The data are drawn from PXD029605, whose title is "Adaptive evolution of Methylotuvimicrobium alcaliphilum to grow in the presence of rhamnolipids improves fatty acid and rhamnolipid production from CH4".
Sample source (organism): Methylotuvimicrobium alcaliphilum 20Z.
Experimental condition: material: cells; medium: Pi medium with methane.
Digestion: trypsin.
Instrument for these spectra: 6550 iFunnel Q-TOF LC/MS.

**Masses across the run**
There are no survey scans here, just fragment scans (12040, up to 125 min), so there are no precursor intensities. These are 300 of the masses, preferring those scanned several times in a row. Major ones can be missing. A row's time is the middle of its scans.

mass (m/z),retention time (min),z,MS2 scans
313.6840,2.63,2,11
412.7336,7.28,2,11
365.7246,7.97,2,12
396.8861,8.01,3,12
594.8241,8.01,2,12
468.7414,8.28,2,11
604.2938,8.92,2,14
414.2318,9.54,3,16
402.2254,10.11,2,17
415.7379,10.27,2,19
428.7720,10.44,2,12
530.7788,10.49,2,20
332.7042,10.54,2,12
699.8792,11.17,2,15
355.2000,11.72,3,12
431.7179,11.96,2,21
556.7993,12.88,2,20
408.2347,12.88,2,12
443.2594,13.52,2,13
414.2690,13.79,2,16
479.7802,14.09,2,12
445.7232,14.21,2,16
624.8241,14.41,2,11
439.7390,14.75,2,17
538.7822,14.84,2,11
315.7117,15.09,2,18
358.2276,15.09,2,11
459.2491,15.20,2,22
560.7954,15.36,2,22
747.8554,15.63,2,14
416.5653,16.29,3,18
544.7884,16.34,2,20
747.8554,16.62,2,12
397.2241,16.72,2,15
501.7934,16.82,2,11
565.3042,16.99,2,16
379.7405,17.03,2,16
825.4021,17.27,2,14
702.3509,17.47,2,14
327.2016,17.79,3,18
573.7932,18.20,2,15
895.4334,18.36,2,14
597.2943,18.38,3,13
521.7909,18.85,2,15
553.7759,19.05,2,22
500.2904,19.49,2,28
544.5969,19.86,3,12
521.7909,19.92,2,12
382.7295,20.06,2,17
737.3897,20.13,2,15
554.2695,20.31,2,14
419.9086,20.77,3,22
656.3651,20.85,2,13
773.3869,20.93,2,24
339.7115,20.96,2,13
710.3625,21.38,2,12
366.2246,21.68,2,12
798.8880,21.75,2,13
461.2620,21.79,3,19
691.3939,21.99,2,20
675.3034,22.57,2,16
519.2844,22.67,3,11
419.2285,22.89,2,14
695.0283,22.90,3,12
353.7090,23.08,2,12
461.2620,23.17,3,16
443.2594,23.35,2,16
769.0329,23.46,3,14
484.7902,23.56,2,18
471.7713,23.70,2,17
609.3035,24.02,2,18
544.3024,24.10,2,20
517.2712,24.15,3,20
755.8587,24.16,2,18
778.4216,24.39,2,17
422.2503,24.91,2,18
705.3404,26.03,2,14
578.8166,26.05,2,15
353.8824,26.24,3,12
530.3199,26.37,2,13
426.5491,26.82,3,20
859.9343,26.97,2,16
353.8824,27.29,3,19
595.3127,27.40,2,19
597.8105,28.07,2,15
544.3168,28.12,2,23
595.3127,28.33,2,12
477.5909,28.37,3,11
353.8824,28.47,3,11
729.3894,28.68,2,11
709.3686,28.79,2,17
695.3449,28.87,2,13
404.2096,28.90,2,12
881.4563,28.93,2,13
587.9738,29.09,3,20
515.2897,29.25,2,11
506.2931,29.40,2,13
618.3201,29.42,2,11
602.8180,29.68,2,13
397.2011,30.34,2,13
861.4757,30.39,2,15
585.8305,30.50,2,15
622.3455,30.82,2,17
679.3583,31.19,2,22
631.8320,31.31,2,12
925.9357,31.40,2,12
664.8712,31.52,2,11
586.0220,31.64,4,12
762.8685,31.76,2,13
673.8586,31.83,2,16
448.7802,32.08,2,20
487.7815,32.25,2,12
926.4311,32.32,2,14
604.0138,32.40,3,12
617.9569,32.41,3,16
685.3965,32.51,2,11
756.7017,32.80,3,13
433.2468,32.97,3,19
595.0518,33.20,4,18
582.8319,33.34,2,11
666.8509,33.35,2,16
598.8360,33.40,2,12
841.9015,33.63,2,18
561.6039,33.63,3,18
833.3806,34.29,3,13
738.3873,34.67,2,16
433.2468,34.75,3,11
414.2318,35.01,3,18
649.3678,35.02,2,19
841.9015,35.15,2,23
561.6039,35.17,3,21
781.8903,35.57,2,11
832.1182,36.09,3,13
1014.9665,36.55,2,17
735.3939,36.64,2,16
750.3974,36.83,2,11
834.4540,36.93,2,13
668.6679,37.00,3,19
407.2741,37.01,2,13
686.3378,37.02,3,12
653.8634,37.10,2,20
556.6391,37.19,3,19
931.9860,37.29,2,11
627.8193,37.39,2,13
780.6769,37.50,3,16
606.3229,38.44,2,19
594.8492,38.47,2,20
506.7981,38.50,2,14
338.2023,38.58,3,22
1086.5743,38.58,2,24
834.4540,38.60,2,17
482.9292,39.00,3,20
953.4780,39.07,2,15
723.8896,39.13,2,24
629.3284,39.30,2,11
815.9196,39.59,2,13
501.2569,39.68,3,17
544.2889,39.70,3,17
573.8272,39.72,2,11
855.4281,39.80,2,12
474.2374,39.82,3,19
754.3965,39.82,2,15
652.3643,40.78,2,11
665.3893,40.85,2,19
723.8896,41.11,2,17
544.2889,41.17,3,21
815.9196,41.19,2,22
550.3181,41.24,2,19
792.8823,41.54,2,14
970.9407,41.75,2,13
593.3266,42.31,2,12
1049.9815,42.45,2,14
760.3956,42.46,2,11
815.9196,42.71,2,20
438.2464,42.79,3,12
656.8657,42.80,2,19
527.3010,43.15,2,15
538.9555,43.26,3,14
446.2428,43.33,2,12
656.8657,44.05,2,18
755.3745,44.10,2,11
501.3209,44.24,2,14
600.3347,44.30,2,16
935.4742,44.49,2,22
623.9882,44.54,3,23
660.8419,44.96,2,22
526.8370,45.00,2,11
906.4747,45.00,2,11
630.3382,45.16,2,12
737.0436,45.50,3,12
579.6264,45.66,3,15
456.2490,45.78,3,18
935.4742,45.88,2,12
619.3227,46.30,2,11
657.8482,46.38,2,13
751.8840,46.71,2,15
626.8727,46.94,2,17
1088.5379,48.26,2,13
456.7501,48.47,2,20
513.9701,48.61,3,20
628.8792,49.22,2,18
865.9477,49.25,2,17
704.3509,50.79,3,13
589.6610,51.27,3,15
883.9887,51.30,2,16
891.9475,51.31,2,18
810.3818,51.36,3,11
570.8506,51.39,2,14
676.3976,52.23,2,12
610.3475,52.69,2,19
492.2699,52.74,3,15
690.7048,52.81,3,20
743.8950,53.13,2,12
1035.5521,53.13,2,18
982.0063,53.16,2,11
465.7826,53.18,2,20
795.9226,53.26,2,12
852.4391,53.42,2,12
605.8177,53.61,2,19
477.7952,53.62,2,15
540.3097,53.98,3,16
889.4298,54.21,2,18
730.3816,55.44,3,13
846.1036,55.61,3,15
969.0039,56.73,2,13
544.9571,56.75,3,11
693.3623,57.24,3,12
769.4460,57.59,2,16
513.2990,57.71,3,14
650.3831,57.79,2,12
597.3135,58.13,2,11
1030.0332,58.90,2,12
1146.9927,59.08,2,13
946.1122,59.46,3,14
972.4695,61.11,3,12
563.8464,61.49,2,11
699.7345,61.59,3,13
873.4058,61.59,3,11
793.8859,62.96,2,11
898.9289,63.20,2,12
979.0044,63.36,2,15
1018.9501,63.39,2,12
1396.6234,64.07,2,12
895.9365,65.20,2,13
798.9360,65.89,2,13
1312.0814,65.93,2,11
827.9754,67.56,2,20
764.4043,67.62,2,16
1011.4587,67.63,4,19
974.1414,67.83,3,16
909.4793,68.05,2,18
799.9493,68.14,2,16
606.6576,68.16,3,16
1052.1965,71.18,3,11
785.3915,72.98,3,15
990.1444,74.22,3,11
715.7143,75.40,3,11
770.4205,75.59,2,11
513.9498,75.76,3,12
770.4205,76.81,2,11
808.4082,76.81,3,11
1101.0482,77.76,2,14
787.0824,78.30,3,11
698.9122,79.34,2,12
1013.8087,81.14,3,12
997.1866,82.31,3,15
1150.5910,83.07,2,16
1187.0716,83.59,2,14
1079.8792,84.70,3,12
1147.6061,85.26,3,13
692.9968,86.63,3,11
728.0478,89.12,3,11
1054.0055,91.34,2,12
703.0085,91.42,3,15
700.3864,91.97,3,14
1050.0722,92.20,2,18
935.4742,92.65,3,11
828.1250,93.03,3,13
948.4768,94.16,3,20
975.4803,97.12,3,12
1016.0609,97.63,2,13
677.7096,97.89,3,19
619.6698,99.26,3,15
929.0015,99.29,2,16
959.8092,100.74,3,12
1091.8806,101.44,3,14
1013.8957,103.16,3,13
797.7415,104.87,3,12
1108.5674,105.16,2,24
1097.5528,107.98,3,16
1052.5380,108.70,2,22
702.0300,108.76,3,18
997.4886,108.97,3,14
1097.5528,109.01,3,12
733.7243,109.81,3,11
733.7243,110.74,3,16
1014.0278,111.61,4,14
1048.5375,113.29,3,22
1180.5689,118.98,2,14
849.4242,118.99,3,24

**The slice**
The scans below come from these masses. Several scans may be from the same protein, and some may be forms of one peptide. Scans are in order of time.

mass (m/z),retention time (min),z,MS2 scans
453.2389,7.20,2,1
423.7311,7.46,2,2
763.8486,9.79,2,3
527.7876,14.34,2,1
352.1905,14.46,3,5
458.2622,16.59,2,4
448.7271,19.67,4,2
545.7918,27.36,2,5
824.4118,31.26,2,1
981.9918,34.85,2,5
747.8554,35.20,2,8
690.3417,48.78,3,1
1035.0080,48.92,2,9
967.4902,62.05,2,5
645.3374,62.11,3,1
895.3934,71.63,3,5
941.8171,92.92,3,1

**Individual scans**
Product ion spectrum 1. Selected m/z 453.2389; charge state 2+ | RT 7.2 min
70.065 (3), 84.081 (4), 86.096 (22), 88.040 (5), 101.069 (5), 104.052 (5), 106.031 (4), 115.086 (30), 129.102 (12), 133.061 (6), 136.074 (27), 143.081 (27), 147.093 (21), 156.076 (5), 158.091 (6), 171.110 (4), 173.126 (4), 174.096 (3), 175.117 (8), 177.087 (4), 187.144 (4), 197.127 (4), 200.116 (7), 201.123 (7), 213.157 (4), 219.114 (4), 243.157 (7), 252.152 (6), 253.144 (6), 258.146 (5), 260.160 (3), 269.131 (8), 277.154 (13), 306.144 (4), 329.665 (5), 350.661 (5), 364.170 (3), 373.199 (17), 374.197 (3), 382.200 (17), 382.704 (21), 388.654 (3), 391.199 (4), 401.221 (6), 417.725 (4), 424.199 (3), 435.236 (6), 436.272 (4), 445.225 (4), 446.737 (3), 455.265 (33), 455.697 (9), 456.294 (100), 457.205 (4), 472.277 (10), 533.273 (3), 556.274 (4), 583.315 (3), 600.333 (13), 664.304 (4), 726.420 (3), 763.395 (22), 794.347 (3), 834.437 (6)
Suggested sequence: AAYQVPEK - very high
Source protein: Polyribonucleotide nucleotidyltransferase (pnp, G4T3D9)
Annotated peaks: y4 472.277 | y5 600.333 | y6 763.395 | y6²⁺ 382.200 | y7 834.437 | y7²⁺ 417.725 | b2 143.081 | b3 306.144 | b5 533.273 | y1-H2O 129.102 | y2-H2O 258.146 | y5-NH3 583.315 | y6-H2O²⁺ 373.199 | a2 115.086 | int(YQV) 391.199 | imm(P) 70.065 | imm(K-NH3) 84.081 | imm(Q) 101.069 | imm(Y) 136.074

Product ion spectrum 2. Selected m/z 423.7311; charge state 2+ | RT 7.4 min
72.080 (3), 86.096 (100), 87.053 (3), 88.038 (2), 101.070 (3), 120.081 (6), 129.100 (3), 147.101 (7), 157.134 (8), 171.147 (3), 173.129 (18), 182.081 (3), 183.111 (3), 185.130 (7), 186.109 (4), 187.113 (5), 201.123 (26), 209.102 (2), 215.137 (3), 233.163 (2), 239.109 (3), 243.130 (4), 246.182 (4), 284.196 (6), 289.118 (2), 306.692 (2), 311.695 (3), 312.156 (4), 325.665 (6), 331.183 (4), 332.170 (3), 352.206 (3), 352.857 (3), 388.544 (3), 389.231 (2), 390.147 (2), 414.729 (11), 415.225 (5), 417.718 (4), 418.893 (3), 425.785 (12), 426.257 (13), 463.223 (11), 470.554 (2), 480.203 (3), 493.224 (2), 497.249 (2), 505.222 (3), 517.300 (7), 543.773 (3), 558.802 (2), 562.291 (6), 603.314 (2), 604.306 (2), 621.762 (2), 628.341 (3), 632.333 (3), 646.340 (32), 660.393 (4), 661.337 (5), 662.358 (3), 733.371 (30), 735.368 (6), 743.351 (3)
Suggested sequence: LSEGDVVK - low
Source protein: Polyribonucleotide nucleotidyltransferase (pnp, G4T3D9), if the peptide is right
Annotated peaks: y2 246.182 | y5 517.300 | y6 646.340 | y7 733.371 | b2 201.123 | b2-H2O 183.111 | b3-H2O 312.156 | a2 173.129 | precursor-H2O²⁺ 414.729 | precursor-NH3²⁺ 415.225 | imm(V) 72.080 | imm(L/I) 86.096 | imm(D) 88.038

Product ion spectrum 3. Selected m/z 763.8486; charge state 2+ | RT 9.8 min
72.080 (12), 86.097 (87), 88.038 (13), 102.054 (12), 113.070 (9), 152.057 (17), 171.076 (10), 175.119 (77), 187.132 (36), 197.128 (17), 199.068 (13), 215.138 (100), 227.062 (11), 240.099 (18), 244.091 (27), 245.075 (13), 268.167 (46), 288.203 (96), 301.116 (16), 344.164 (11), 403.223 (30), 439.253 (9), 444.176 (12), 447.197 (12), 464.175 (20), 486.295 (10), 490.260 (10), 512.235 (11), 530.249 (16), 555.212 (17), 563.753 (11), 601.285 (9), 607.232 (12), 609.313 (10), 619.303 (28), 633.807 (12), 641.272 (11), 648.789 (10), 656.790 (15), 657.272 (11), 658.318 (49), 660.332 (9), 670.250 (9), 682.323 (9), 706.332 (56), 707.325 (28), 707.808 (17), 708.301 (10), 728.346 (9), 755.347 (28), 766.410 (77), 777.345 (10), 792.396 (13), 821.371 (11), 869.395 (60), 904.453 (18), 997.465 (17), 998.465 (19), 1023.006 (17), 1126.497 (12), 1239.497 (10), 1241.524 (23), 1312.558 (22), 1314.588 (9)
Suggested sequence: LTADEQYSESDIR - very high
Source protein: Polyribonucleotide nucleotidyltransferase (pnp, G4T3D9)
Annotated peaks: y1 175.119 | y2 288.203 | y3 403.223 | y4 490.260 | y5 619.303 | y6 706.332 | y7 869.395 | y8 997.465 | y9 1126.497 | y9²⁺ 563.753 | y10 1241.524 | y11 1312.558 | y11²⁺ 656.790 | b2 215.138 | b5 530.249 | b7 821.371 | b11 1239.497 | y5-H2O 601.285 | b2-H2O 197.128 | b3-H2O 268.167 | b5-H2O 512.235 | b6-NH3 641.272 | precursor-NH3²⁺ 755.347 | int(DE) 245.075 | imm(L/I) 86.097 | imm(D) 88.038 | imm(E) 102.054 | y8+i 998.465

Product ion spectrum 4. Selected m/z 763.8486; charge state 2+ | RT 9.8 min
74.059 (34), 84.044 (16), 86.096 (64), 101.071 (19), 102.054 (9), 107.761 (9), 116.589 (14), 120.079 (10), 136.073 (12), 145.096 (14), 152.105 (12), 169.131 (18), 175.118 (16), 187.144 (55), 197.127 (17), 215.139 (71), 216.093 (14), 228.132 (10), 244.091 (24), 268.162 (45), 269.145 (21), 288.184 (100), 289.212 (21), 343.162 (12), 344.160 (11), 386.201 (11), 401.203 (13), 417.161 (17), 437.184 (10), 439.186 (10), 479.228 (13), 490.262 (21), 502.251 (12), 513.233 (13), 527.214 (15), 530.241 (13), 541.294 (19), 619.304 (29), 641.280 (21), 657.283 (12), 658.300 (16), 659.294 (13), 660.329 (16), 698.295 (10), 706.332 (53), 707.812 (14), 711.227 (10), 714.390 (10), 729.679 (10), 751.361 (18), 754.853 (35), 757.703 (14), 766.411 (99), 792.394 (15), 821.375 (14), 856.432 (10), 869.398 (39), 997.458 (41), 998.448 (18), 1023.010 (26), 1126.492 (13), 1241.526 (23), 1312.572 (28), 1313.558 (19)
Same precursor as scan 3 and at about the same time. The peaks in common include that scan's y4, y5, y6, y7, y8, y9, y10 and y11.
Suggested sequence: LTADEQYSESDIR - very high
Source protein: Polyribonucleotide nucleotidyltransferase (pnp, G4T3D9)
Annotated peaks: y1 175.118 | y4 490.262 | y5 619.304 | y6 706.332 | y7 869.398 | y8 997.458 | y9 1126.492 | y10 1241.526 | y11 1312.572 | b2 215.139 | b4 401.203 | b5 530.241 | b6 658.300 | b7 821.375 | y3-NH3 386.201 | b2-H2O 197.127 | b3-H2O 268.162 | b6-NH3 641.280 | a2 187.144 | a5 502.251 | precursor-H2O²⁺ 754.853 | int(TADE) 417.161 | imm(T) 74.059 | imm(E-H2O) 84.044 | imm(L/I) 86.096 | imm(Q) 101.071 | imm(E) 102.054 | imm(Y) 136.073

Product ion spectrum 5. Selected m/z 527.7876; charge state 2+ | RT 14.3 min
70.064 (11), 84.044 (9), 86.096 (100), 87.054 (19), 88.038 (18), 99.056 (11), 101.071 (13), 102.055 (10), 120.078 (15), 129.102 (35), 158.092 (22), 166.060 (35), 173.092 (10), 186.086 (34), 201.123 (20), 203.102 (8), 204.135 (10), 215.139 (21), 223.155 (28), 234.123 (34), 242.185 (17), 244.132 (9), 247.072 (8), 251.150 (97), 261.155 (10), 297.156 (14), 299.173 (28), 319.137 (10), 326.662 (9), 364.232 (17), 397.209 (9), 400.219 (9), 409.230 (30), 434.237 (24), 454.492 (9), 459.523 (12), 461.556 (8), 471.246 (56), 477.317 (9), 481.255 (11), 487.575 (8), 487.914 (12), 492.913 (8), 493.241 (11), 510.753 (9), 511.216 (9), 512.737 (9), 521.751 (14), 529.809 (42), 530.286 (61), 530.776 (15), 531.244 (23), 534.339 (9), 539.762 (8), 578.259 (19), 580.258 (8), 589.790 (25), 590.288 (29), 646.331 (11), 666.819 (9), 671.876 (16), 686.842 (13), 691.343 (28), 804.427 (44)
Suggested sequence: LHILGEMNK - very high
Source protein: Polyribonucleotide nucleotidyltransferase (pnp, G4T3D9)
Annotated peaks: y2 261.155 | y5 578.259 | y6 691.343 | y7 804.427 | y8²⁺ 471.246 | b2 251.150 | b3 364.232 | b4 477.317 | b5 534.339 | y1-H2O 129.102 | y2-NH3 244.132 | a2 223.155 | imm(E-H2O) 84.044 | imm(L/I) 86.096 | imm(N) 87.054 | imm(E) 102.055

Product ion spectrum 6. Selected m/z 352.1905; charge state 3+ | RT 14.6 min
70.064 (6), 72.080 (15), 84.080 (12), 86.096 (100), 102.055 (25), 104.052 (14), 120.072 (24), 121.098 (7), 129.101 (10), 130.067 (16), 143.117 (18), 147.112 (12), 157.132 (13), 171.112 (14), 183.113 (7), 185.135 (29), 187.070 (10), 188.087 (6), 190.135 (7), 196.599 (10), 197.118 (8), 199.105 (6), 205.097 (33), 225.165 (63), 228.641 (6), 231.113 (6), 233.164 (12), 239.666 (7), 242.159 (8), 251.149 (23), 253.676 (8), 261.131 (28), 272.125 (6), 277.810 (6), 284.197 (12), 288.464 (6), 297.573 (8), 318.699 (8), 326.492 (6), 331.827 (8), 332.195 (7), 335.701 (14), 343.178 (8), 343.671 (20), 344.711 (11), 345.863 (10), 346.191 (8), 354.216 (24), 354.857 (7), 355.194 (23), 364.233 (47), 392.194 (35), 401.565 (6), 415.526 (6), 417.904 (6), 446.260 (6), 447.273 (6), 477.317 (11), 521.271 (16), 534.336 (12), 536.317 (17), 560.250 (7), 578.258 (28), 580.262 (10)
The same neutral mass as scan 5, in a different charge state and at about the same time. The peaks in common include scan 5's b2, b3, b4, b5 and y5.
Suggested sequence: LHILGEMNK - high
Source protein: Polyribonucleotide nucleotidyltransferase (pnp, G4T3D9)
Annotated peaks: y1 147.112 | y3 392.194 | y3²⁺ 196.599 | y5 578.258 | b2 251.149 | b3 364.233 | b4 477.317 | b5 534.336 | b6²⁺ 332.195 | y1-H2O 129.101 | y3-NH3²⁺ 188.087 | y5-H2O 560.250 | precursor-H2O³⁺ 346.191 | int(ILG) 284.197 | imm(K-NH3) 84.080 | imm(L/I) 86.096 | imm(E) 102.055 | imm(M) 104.052

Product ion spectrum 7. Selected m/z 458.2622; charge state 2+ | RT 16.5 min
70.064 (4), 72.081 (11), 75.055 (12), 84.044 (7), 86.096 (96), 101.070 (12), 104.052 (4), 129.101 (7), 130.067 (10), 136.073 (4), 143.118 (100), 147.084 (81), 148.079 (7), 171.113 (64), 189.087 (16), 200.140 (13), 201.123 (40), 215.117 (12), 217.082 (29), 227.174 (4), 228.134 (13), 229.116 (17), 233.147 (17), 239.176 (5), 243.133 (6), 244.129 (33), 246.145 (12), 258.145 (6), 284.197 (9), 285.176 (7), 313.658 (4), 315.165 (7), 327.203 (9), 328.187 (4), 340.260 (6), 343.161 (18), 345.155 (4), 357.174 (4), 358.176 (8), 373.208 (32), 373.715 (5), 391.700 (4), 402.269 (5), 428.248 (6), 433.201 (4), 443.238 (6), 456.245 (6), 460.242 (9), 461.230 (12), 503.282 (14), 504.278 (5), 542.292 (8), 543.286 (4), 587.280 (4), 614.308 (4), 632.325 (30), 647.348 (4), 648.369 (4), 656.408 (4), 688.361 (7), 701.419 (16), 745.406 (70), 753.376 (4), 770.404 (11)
Suggested sequence: GIIENLEK - moderate
Source protein: Polyribonucleotide nucleotidyltransferase (pnp, G4T3D9), if the peptide is right
Annotated peaks: y4 503.282 | y5 632.325 | y6 745.406 | y6²⁺ 373.208 | b2 171.113 | b3 284.197 | y1-H2O 129.101 | y2-H2O 258.145 | y5-H2O 614.308 | a2 143.118 | int(NL-CO) 200.140 | int(II) 227.174 | int(NL) 228.134 | int(IE) 243.133 | int(IEN) 357.174 | imm(E-H2O) 84.044 | imm(L/I) 86.096

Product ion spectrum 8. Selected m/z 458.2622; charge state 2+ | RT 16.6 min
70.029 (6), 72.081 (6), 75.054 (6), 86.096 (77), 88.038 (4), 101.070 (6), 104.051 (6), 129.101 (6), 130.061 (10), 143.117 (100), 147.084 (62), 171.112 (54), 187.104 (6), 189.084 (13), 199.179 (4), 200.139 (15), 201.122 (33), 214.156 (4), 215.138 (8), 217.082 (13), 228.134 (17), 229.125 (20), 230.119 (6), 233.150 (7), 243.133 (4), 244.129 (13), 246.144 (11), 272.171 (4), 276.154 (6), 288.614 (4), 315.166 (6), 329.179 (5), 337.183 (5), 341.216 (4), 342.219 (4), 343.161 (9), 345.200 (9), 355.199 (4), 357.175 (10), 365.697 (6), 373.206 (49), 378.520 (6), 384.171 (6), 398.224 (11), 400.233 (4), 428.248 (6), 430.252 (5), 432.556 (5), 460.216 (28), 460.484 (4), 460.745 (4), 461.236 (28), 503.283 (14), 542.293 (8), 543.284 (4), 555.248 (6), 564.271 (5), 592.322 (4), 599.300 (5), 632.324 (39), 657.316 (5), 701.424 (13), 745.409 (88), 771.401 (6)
Suggested sequence: GIIENLEK - high
Source protein: Polyribonucleotide nucleotidyltransferase (pnp, G4T3D9)
Annotated peaks: y2 276.154 | y4 503.283 | y5 632.324 | y6 745.409 | y6²⁺ 373.206 | b2 171.112 | y1-H2O 129.101 | a2 143.117 | int(NL-CO) 200.139 | int(IE-CO) 215.138 | int(NL) 228.134 | int(IE) 243.133 | int(IEN) 357.175 | imm(L/I) 86.096

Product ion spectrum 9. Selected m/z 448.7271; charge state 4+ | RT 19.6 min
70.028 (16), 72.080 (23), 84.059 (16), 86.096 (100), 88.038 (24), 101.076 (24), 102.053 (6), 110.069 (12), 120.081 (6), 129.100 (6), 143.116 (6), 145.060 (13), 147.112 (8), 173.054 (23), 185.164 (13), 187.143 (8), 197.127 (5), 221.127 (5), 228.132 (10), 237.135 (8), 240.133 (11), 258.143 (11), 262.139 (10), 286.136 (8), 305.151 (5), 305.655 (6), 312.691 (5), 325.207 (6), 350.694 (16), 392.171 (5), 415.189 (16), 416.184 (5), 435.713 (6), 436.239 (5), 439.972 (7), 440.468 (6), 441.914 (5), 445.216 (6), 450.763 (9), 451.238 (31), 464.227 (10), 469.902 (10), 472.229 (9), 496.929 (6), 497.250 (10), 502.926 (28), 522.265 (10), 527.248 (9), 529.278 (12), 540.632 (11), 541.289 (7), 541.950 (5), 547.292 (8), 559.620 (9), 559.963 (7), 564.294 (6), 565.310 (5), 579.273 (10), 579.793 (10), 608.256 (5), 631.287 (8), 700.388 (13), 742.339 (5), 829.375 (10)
Suggested sequence: DGLVHISQISDEHVDK - very high
Source protein: Polyribonucleotide nucleotidyltransferase (pnp, G4T3D9)
Annotated peaks: y1 147.112 | y2 262.139 | y6 742.339 | y7 829.375 | y7²⁺ 415.189 | y10²⁺ 579.273 | y12³⁺ 469.902 | y13³⁺ 502.926 | y15³⁺ 559.620 | b2 173.054 | b3 286.136 | b5 522.265 | y5-H2O²⁺ 305.151 | y9-NH3²⁺ 527.248 | a1 88.038 | a2 145.060 | a3 258.143 | int(VH) 237.135 | imm(V) 72.080 | imm(L/I) 86.096 | imm(H) 110.069

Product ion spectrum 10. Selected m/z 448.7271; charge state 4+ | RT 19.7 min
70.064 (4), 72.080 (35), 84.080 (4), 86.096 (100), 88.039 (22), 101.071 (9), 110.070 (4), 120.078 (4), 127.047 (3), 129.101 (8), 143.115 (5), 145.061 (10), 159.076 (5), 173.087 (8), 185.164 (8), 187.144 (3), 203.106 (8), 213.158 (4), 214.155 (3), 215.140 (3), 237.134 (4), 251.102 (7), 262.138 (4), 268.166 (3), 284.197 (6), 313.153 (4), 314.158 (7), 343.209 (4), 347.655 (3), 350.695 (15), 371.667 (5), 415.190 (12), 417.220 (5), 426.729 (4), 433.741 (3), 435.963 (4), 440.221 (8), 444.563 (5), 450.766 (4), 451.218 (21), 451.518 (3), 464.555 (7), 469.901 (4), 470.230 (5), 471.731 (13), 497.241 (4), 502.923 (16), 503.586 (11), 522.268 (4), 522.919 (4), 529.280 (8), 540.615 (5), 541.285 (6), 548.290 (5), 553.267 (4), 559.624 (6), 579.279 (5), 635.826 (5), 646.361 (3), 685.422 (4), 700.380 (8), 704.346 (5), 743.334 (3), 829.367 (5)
The same precursor as scan 9 and at about the same time. The peaks in common include scan 9's b5, y2, y7, y7²⁺, y10²⁺, y12³⁺, y13³⁺ and y15³⁺.
Suggested sequence: DGLVHISQISDEHVDK - very high
Source protein: Polyribonucleotide nucleotidyltransferase (pnp, G4T3D9)
Annotated peaks: y2 262.138 | y5²⁺ 314.158 | y6²⁺ 371.667 | y7 829.367 | y7²⁺ 415.190 | y8²⁺ 471.731 | y10²⁺ 579.279 | y11²⁺ 635.826 | y12²⁺ 704.346 | y12³⁺ 469.901 | y13³⁺ 502.923 | y14³⁺ 540.615 | y15³⁺ 559.624 | b5 522.268 | y1-H2O 129.101 | a1 88.039 | a2 145.061 | int(LV-CO) 185.164 | int(LV) 213.158 | int(VH) 237.134 | imm(V) 72.080 | imm(K-NH3) 84.080 | imm(L/I) 86.096 | imm(Q) 101.071 | imm(H) 110.070

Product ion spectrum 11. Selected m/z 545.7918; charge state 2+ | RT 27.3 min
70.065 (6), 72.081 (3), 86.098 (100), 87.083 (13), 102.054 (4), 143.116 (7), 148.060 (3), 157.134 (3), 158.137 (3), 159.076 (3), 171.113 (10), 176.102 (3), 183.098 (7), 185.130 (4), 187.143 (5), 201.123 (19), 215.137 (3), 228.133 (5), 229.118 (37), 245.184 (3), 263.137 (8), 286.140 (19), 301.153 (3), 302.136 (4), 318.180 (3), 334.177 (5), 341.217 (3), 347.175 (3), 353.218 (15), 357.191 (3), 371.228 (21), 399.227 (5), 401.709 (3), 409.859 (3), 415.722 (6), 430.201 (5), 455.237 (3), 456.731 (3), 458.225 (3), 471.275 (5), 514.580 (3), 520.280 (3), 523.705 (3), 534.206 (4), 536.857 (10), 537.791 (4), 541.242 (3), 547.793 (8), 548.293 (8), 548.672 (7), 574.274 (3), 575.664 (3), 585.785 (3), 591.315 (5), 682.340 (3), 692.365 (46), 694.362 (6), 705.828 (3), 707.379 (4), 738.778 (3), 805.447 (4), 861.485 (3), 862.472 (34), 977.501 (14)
Suggested sequence: IDGITAEIMK - very high
Source protein: Polyribonucleotide nucleotidyltransferase (pnp, G4T3D9)
Annotated peaks: y4 520.280 | y5 591.315 | y6 692.365 | y7 805.447 | y8 862.472 | y9 977.501 | b2 229.118 | b3 286.140 | b4 399.227 | b7-H2O 682.340 | a2 201.123 | a4 371.228 | int(GI-CO) 143.116 | int(GI) 171.113 | int(IT-CO) 187.143 | int(IT) 215.137 | int(TAE) 302.136 | imm(L/I) 86.098 | imm(E) 102.054

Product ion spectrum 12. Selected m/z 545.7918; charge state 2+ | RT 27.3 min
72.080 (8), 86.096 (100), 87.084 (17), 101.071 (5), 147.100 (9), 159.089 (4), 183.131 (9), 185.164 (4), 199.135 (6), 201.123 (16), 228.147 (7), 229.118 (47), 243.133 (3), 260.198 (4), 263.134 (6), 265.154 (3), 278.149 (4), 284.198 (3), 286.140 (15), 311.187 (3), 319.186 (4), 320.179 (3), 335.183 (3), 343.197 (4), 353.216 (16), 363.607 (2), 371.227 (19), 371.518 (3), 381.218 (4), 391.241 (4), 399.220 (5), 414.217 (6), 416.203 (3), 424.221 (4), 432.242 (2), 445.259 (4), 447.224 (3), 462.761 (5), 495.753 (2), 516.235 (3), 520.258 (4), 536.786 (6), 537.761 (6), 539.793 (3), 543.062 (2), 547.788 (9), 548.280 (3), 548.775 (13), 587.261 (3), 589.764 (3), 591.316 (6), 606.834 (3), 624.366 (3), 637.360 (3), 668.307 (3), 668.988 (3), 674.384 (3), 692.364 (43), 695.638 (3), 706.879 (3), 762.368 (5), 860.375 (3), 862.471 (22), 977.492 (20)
Same precursor as scan 11 and at about the same time. The peaks in common include scan 11's b2, b3, b4, y5, y6, y8 and y9.
Suggested sequence: IDGITAEIMK - very high
Source protein: Polyribonucleotide nucleotidyltransferase (pnp, G4T3D9)
Annotated peaks: y2 278.149 | y3 391.241 | y5 591.316 | y6 692.364 | y8 862.471 | y9 977.492 | b2 229.118 | b3 286.140 | b4 399.220 | b4-H2O 381.218 | a2 201.123 | a4 371.227 | precursor-H2O²⁺ 536.786 | int(EI) 243.133 | int(GITA) 343.197 | imm(L/I) 86.096

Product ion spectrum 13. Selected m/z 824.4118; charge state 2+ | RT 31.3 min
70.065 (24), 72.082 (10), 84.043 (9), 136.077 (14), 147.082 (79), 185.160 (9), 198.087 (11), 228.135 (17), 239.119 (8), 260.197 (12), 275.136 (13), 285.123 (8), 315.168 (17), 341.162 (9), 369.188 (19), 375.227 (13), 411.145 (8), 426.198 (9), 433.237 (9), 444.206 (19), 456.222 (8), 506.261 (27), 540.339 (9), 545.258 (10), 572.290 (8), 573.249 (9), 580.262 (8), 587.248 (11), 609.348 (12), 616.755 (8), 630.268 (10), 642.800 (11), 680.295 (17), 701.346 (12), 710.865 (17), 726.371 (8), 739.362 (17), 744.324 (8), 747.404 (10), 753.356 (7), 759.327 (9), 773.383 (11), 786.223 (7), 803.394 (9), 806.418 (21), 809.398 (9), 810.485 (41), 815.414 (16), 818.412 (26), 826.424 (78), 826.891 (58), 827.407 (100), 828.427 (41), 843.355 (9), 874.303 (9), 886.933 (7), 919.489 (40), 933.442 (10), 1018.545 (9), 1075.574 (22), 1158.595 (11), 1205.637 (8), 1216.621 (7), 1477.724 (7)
Suggested sequence: VAGSEEGVTALQMDIK - very high
Source protein: Polyribonucleotide nucleotidyltransferase (pnp, G4T3D9)
Annotated peaks: y2 260.197 | y3 375.227 | y4 506.261 | y6 747.404 | y8 919.489 | y9 1018.545 | y10 1075.574 | y13²⁺ 710.865 | y14 1477.724 | y14²⁺ 739.362 | b3 228.135 | b4 315.168 | b5 444.206 | b6 573.249 | b7 630.268 | b5-H2O 426.198 | a6 545.258 | precursor-H2O²⁺ 815.414 | imm(V) 72.082 | imm(E-H2O) 84.043

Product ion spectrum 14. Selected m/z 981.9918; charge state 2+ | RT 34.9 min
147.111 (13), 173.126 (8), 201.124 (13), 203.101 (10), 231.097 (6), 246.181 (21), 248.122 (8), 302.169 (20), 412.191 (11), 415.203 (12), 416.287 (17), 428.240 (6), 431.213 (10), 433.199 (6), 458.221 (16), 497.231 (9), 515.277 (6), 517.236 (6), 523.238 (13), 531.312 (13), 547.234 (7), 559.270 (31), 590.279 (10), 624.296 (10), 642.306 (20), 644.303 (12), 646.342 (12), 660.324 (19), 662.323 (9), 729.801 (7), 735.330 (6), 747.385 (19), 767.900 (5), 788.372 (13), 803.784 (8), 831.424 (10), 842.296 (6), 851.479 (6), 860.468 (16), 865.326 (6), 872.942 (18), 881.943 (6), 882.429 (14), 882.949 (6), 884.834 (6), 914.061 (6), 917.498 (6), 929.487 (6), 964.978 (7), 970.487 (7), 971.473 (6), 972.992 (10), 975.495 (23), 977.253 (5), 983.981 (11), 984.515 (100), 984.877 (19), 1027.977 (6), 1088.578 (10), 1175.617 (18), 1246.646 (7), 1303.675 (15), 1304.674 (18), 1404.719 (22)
Suggested sequence: SITEQTGASIDLTDDGIVK - very high
Source protein: Polyribonucleotide nucleotidyltransferase (pnp, G4T3D9)
Annotated peaks: y1 147.111 | y2 246.181 | y4 416.287 | y5 531.312 | y6 646.342 | y7 747.385 | y8 860.468 | y9 975.495 | y10 1088.578 | y11 1175.617 | y12 1246.646 | y13 1303.675 | y14 1404.719 | y16²⁺ 831.424 | y17²⁺ 881.943 | b2 201.124 | b3 302.169 | b4 431.213 | b5 559.270 | b6 660.324 | b8 788.372 | y17-H2O²⁺ 872.942 | y18-H2O²⁺ 929.487 | b6-H2O 642.306 | b10-H2O 970.487 | b10-NH3 971.473 | a2 173.126 | precursor-H2O²⁺ 972.992 | int(TE-CO) 203.101 | int(TE) 231.097 | y13+i 1304.674

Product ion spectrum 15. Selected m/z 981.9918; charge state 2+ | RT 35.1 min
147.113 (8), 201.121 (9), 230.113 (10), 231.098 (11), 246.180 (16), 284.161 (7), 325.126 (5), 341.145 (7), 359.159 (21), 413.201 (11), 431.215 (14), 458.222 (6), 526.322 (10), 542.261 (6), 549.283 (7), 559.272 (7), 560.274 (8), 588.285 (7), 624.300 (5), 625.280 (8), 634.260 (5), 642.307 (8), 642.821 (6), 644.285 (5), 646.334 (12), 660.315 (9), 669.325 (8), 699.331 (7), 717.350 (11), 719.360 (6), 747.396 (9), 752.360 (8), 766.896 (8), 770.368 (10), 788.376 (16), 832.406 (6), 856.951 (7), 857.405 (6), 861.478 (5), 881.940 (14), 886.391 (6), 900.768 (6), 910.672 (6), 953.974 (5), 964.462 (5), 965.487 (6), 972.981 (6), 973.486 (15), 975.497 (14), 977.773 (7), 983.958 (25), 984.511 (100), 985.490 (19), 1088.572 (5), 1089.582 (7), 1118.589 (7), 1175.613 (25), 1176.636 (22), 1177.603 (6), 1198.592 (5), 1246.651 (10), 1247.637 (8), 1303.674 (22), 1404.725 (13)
Same precursor as scan 14 and at about the same time. Shared peaks include scan 14's y7, y9, y10, y11, y12, y13, y14 and y17²⁺.
Suggested sequence: SITEQTGASIDLTDDGIVK - very high
Source protein: Polyribonucleotide nucleotidyltransferase (pnp, G4T3D9)
Annotated peaks: y1 147.113 | y2 246.180 | y6 646.334 | y7 747.396 | y9 975.497 | y10 1088.572 | y11 1175.613 | y12 1246.651 | y13 1303.674 | y14 1404.725 | y15²⁺ 766.896 | y17²⁺ 881.940 | b2 201.121 | b4 431.215 | b5 559.272 | b6 660.315 | b7 717.350 | b8 788.376 | b3-H2O 284.161 | b4-H2O 413.201 | b6-H2O 642.307 | b7-H2O 699.331 | b8-H2O 770.368 | b9-H2O 857.405 | b12-H2O 1198.592 | precursor-H2O²⁺ 972.981 | precursor-NH3²⁺ 973.486 | int(QT) 230.113 | int(TE) 231.098 | int(TEQ-H2O) 341.145 | int(TEQ) 359.159 | y10+i 1089.582

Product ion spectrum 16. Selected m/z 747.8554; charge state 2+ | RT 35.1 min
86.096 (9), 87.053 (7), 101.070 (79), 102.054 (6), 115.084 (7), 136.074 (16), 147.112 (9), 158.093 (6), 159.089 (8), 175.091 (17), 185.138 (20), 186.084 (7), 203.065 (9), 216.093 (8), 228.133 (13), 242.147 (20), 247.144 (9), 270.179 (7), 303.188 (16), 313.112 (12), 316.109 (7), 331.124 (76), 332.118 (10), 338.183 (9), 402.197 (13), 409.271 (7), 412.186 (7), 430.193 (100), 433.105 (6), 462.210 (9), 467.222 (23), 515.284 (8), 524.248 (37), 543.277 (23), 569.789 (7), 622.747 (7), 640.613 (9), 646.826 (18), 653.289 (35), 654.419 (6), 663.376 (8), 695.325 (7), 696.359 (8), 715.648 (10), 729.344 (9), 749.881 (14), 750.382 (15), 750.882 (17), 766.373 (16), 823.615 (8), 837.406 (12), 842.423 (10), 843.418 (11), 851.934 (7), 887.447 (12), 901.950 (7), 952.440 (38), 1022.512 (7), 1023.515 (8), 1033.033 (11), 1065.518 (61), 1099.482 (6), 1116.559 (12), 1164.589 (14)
Suggested sequence: DSQVIDALEGEYR - very high
Source protein: Polyribonucleotide nucleotidyltransferase (pnp, G4T3D9)
Annotated peaks: y2 338.183 | y3 467.222 | y4 524.248 | y5 653.289 | y6 766.373 | y7 837.406 | y8 952.440 | y9 1065.518 | y10 1164.589 | y11²⁺ 646.826 | b2 203.065 | b3 331.124 | b4 430.193 | b5 543.277 | b7 729.344 | b8 842.423 | y1-NH3 158.093 | b3-H2O 313.112 | b4-H2O 412.186 | a4 402.197 | a5 515.284 | int(QV) 228.133 | imm(L/I) 86.096 | imm(Q) 101.070 | imm(E) 102.054 | imm(Y) 136.074

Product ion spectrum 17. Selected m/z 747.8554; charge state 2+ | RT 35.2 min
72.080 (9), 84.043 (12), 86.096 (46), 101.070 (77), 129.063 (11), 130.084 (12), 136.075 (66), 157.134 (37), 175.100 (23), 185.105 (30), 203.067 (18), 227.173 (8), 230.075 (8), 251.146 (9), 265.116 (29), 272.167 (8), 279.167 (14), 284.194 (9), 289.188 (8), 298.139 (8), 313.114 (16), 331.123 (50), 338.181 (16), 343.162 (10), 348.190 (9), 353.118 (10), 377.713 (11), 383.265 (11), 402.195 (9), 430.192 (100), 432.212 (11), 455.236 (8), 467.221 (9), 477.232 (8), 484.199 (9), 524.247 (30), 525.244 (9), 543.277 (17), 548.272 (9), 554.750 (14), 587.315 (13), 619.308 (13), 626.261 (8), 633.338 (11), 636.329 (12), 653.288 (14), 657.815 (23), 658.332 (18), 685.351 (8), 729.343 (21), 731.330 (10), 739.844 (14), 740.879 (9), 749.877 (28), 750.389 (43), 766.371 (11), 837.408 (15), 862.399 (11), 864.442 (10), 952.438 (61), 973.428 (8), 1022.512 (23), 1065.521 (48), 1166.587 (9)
Same precursor as scan 16 and at about the same time. Shared peaks include scan 16's y2, y3, y4, y5, y6, y7, y8 and y9.
Suggested sequence: DSQVIDALEGEYR - very high
Source protein: Polyribonucleotide nucleotidyltransferase (pnp, G4T3D9)
Annotated peaks: y2 338.181 | y3 467.221 | y4 524.247 | y5 653.288 | y6 766.371 | y7 837.408 | y8 952.438 | y9 1065.521 | b2 203.067 | b3 331.123 | b4 430.192 | b5 543.277 | b7 729.343 | b3-H2O 313.114 | a4 402.195 | imm(V) 72.080 | imm(L/I) 86.096 | imm(Q) 101.070 | imm(Y) 136.075

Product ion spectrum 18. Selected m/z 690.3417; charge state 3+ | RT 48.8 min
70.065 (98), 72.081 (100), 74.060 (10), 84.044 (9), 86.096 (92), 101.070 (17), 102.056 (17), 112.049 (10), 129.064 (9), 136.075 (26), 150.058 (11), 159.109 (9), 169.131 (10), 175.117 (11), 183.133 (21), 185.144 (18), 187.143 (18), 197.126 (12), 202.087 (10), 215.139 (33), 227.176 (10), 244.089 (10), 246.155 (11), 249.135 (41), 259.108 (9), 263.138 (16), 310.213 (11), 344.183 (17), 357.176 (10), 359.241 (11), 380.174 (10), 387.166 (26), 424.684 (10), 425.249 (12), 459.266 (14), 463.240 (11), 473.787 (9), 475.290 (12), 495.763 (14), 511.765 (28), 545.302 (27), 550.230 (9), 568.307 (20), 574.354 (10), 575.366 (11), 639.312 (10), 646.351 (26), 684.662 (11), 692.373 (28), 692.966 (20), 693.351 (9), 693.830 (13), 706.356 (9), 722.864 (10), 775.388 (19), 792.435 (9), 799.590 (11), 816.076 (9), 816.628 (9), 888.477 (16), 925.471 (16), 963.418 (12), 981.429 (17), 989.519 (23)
Suggested sequence: EFQYGDQLVTLETGEIAR - very high
Source protein: Polyribonucleotide nucleotidyltransferase (pnp, G4T3D9)
Annotated peaks: y1 175.117 | y2 246.155 | y3 359.241 | y5 545.302 | y6 646.351 | y7 775.388 | y8 888.477 | y9 989.519 | b8 981.429 | b2-H2O 259.108 | b3-H2O 387.166 | b4-H2O 550.230 | b8-H2O 963.418 | a1 102.056 | precursor-NH3³⁺ 684.662 | int(TLE) 344.183 | int(DQL) 357.176 | imm(V) 72.081 | imm(T) 74.060 | imm(E-H2O) 84.044 | imm(L/I) 86.096 | imm(Q) 101.070 | imm(Y) 136.075

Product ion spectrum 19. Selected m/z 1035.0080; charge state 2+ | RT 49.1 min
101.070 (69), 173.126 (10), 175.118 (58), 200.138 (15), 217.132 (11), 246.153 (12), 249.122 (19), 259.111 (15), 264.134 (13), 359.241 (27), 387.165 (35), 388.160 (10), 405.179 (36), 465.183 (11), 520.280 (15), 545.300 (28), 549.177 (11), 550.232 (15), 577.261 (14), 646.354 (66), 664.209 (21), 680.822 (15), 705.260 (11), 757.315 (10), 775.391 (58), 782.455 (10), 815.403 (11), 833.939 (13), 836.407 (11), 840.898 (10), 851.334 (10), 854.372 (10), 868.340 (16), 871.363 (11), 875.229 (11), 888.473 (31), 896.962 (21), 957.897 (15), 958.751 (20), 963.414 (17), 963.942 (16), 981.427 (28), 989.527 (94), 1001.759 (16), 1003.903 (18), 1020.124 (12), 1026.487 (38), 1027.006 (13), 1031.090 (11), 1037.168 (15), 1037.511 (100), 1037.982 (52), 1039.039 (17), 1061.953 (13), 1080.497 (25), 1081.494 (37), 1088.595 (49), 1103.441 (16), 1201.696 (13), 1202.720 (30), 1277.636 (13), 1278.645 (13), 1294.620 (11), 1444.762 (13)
The same neutral mass as scan 18, at another charge and at about the same time. Shared peaks include that scan's y1, y2, y3, y5, y6, y7, y8 and y9.
Suggested sequence: EFQYGDQLVTLETGEIAR - very high
Source protein: Polyribonucleotide nucleotidyltransferase (pnp, G4T3D9)
Annotated peaks: y1 175.118 | y2 246.153 | y3 359.241 | y5 545.300 | y6 646.354 | y7 775.391 | y8 888.473 | y9 989.527 | y10 1088.595 | y11 1201.696 | y13 1444.762 | y16²⁺ 896.962 | b3 405.179 | b7 868.340 | b8 981.427 | b9 1080.497 | b11 1294.620 | b2-H2O 259.111 | b3-H2O 387.165 | b4-H2O 550.232 | b7-NH3 851.334 | b8-H2O 963.414 | a2 249.122 | precursor-NH3²⁺ 1026.487 | imm(Q) 101.070

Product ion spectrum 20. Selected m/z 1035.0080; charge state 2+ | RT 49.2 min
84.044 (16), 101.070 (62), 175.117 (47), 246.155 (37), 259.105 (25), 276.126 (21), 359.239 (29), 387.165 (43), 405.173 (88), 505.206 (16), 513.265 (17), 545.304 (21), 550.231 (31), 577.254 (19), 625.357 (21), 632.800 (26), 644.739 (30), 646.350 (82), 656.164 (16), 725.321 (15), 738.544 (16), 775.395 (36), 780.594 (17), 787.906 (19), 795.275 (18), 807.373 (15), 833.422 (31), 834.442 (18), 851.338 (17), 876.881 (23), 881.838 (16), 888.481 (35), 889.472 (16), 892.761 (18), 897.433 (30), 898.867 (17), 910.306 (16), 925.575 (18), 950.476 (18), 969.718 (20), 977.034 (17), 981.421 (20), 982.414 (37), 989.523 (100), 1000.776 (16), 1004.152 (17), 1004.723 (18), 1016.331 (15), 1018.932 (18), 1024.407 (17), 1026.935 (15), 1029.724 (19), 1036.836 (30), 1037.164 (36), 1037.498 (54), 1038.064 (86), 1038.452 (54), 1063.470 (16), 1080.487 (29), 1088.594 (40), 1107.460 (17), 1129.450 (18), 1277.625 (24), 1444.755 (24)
Same precursor as scan 19 and at about the same time. The peaks in common include that scan's y3, y5, y6, y7, y8, y9, y10 and y13.
Suggested sequence: EFQYGDQLVTLETGEIAR - very high
Source protein: Polyribonucleotide nucleotidyltransferase (pnp, G4T3D9)
Annotated peaks: y1 175.117 | y2 246.155 | y3 359.239 | y5 545.304 | y6 646.350 | y7 775.395 | y8 888.481 | y9 989.523 | y10 1088.594 | y13 1444.755 | b3 405.173 | b8 981.421 | b9 1080.487 | b2-H2O 259.105 | b3-H2O 387.165 | b4-H2O 550.231 | b9-NH3 1063.470 | b11-NH3 1277.625 | imm(E-H2O) 84.044 | imm(Q) 101.070

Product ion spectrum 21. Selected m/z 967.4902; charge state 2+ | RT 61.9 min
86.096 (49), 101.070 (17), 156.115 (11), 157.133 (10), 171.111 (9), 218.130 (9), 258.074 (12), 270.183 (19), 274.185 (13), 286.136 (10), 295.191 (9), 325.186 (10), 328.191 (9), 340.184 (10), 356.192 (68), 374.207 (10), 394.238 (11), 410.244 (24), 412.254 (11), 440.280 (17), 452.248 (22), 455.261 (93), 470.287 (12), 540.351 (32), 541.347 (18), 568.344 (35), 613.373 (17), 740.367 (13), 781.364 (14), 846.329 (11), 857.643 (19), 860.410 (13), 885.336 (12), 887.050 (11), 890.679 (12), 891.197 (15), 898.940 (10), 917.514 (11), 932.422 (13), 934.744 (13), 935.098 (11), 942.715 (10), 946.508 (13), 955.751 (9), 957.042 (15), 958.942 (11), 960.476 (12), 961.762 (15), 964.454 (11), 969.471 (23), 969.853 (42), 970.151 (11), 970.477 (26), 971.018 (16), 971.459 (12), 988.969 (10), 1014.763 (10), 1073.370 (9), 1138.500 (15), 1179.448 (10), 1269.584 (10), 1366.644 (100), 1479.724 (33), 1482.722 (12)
Suggested sequence: GVQAVLPNMDEFPYVVR - high
Source protein: Polyribonucleotide nucleotidyltransferase (pnp, G4T3D9)
Annotated peaks: y2 274.185 | y10 1269.584 | y11 1366.644 | y12 1479.724 | y12²⁺ 740.367 | b4 356.192 | b5 455.261 | b6 568.344 | a6 540.351 | int(LPN) 325.186 | int(QAVL) 412.254 | imm(L/I) 86.096 | imm(Q) 101.070

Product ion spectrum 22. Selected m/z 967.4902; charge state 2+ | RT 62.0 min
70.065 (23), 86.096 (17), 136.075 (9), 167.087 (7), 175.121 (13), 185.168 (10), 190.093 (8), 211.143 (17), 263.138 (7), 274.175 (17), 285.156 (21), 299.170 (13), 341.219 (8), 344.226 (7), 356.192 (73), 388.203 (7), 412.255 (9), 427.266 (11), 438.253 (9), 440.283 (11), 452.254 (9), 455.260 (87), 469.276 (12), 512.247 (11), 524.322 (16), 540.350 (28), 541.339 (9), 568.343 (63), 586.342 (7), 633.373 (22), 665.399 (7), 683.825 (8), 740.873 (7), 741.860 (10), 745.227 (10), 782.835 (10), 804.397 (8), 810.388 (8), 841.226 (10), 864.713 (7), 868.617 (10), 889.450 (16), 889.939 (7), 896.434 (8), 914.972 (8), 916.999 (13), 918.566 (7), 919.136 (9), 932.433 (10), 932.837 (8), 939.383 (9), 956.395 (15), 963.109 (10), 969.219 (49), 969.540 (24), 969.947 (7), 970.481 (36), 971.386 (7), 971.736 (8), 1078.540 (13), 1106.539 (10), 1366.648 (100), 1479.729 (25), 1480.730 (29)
Same precursor as scan 21 and at about the same time. Shared peaks include scan 21's b4, b5, b6, y11 and y12.
Suggested sequence: GVQAVLPNMDEFPYVVR - very high
Source protein: Polyribonucleotide nucleotidyltransferase (pnp, G4T3D9)
Annotated peaks: y1 175.121 | y5 633.373 | y11 1366.648 | y11²⁺ 683.825 | y12 1479.729 | y15²⁺ 889.450 | b3 285.156 | b4 356.192 | b5 455.260 | b6 568.343 | b7 665.399 | a5 427.266 | a6 540.350 | int(LP) 211.143 | int(YV) 263.138 | int(VQA) 299.170 | int(QAVL) 412.255 | imm(P) 70.065 | imm(L/I) 86.096 | imm(Y) 136.075 | y12+i 1480.730

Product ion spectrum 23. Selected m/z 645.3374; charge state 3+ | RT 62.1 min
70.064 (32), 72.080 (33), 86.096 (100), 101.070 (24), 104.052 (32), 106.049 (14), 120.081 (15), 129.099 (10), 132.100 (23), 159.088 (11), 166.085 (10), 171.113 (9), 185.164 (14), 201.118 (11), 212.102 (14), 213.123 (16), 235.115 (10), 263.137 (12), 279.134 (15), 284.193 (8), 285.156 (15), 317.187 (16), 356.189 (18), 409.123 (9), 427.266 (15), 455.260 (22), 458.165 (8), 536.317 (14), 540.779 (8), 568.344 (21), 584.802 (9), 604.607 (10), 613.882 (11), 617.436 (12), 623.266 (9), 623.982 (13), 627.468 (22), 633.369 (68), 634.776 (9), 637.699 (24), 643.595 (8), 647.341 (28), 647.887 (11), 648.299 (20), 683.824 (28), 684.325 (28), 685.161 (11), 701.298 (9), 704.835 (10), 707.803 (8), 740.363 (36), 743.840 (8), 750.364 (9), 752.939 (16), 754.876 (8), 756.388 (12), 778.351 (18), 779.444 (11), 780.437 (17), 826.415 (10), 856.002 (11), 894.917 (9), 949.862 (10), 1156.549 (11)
Same neutral mass as scan 21, in a different charge state and at about the same time. Recurring here: scan 21's b4, b5, b6 and y12²⁺.
Suggested sequence: GVQAVLPNMDEFPYVVR - high
Source protein: Polyribonucleotide nucleotidyltransferase (pnp, G4T3D9)
Annotated peaks: y4 536.317 | y5 633.369 | y5²⁺ 317.187 | y6 780.437 | y11²⁺ 683.824 | y12²⁺ 740.363 | b3 285.156 | b4 356.189 | b5 455.260 | b6 568.344 | b8 779.444 | a5 427.266 | int(AV) 171.113 | int(PN) 212.102 | int(YV) 263.137 | imm(P) 70.064 | imm(V) 72.080 | imm(L/I) 86.096 | imm(Q) 101.070 | imm(M) 104.052 | imm(F) 120.081 | y11²⁺+i 684.325

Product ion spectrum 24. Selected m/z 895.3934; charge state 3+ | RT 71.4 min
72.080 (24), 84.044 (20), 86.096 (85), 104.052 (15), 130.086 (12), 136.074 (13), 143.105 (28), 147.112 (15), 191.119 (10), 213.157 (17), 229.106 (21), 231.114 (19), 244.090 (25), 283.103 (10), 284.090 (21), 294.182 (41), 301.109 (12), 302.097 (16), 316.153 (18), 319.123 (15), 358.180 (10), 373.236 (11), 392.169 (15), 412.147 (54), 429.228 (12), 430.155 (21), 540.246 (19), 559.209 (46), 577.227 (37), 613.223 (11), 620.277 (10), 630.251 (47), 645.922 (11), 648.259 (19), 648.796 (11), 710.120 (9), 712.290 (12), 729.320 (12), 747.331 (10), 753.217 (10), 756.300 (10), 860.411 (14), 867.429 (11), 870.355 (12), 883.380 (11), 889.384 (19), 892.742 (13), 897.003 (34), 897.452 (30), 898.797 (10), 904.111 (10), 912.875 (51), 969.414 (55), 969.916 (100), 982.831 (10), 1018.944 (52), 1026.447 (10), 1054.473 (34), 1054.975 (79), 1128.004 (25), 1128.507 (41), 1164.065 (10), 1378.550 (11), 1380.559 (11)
Suggested sequence: EGDQFAVLSDIMGDEDHLGDMDFK - high
Source protein: Polyribonucleotide nucleotidyltransferase (pnp, G4T3D9)
Annotated peaks: y1 147.112 | y2 294.182 | y4 540.246 | y6 712.290 | y12 1378.550 | y16²⁺ 912.875 | y17²⁺ 969.414 | y18²⁺ 1018.944 | y19²⁺ 1054.473 | y20²⁺ 1128.004 | b3 302.097 | b4 430.155 | b5 577.227 | b6 648.259 | b7 747.331 | b8 860.411 | y1-NH3 130.086 | b3-H2O 284.090 | b4-H2O 412.147 | b5-H2O 559.209 | b6-H2O 630.251 | b7-H2O 729.320 | precursor-H2O³⁺ 889.384 | int(VL) 213.157 | int(DQ) 244.090 | imm(V) 72.080 | imm(E-H2O) 84.044 | imm(L/I) 86.096 | imm(M) 104.052 | y17²⁺+i 969.916 | y19²⁺+i 1054.975 | y20²⁺+i 1128.507

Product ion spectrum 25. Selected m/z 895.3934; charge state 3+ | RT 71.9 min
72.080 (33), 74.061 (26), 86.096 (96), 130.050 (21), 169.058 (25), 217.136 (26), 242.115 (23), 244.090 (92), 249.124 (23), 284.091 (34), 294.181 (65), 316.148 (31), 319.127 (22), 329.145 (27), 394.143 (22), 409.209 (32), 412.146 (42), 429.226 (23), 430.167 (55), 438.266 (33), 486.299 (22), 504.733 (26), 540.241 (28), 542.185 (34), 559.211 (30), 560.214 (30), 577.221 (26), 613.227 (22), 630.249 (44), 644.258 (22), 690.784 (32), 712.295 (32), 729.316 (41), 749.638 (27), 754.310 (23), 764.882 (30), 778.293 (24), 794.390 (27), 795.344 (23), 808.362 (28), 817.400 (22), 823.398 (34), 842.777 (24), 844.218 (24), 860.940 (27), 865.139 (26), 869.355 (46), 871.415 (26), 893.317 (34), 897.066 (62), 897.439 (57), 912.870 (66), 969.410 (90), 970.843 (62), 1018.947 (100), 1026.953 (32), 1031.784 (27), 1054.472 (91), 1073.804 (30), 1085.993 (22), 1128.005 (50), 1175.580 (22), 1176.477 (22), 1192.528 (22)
The same precursor as scan 24 and at about the same time. Shared peaks include that scan's y2, y4, y6, y16²⁺, y17²⁺, y18²⁺, y19²⁺ and y20²⁺.
Suggested sequence: EGDQFAVLSDIMGDEDHLGDMDFK - high
Source protein: Polyribonucleotide nucleotidyltransferase (pnp, G4T3D9)
Annotated peaks: y1²⁺ 74.061 | y2 294.181 | y3 409.209 | y4 540.241 | y6 712.295 | y15²⁺ 869.355 | y16²⁺ 912.870 | y17²⁺ 969.410 | y18²⁺ 1018.947 | y19²⁺ 1054.472 | y20²⁺ 1128.005 | b5 577.221 | b11 1175.580 | y7-NH3 808.362 | b2-H2O 169.058 | b3-H2O 284.091 | b4-H2O 412.146 | b5-H2O 559.211 | b6-H2O 630.249 | b7-H2O 729.316 | int(DQ) 244.090 | int(LSD) 316.148 | int(MDF) 394.143 | imm(V) 72.080 | imm(L/I) 86.096

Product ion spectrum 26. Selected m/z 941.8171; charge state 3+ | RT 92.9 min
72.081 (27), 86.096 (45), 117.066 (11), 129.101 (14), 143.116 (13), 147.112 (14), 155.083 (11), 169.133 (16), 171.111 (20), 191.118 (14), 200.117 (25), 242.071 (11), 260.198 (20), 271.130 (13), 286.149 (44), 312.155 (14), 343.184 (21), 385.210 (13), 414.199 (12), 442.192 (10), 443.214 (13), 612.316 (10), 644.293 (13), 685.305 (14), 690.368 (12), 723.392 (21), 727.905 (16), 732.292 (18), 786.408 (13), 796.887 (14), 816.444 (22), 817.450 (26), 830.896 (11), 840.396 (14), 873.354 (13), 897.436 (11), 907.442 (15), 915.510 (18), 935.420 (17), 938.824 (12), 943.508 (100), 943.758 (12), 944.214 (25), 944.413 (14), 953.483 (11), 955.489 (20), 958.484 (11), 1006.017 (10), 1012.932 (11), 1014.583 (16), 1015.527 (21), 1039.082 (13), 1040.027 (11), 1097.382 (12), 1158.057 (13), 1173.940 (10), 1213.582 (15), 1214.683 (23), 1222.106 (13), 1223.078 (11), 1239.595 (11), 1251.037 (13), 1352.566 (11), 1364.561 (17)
Suggested sequence: APMAWQPVAANTELESLVVAEVEAGIK - high
Source protein: Polyribonucleotide nucleotidyltransferase (pnp, G4T3D9)
Annotated peaks: y1 147.112 | y2 260.198 | y8 816.444 | y9 915.510 | y10 1014.583 | y12 1214.683 | b6 685.305 | y1-H2O 129.101 | imm(V) 72.081 | imm(L/I) 86.096

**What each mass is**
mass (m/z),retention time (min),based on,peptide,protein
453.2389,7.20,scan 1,AAYQVPEK,pnp
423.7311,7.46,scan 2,LSEGDVVK (uncertain),"pnp, if the peptide is right"
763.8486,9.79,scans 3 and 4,LTADEQYSESDIR,pnp
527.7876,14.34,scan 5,LHILGEMNK,pnp
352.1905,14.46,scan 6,LHILGEMNK,pnp
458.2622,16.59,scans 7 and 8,GIIENLEK,pnp
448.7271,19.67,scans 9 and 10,DGLVHISQISDEHVDK,pnp
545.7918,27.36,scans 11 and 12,IDGITAEIMK,pnp
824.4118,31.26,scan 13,VAGSEEGVTALQMDIK,pnp
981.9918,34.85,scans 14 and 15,SITEQTGASIDLTDDGIVK,pnp
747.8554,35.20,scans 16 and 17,DSQVIDALEGEYR,pnp
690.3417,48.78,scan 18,EFQYGDQLVTLETGEIAR,pnp
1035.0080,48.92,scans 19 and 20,EFQYGDQLVTLETGEIAR,pnp
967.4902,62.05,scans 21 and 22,GVQAVLPNMDEFPYVVR,pnp
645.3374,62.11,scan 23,GVQAVLPNMDEFPYVVR,pnp
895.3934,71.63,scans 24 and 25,EGDQFAVLSDIMGDEDHLGDMDFK,pnp
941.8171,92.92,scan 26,APMAWQPVAANTELESLVVAEVEAGIK,pnp

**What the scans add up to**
- Scans 1, 3, 4, 5, 6, 8, 9, 10, 11, 12, 13, 14, 15, 16, 17, 18, 19, 20, 21, 22, 23, 24, 25 and 26: 13 peptides of Polyribonucleotide nucleotidyltransferase (pnp, G4T3D9). These scans cover residues 7-24, 228-262, 280-300, 359-371, 408-424, 469-518, 529-537, 576-594 and 644-659 of its 694 residues. Scans 2 and 7 may belong here too.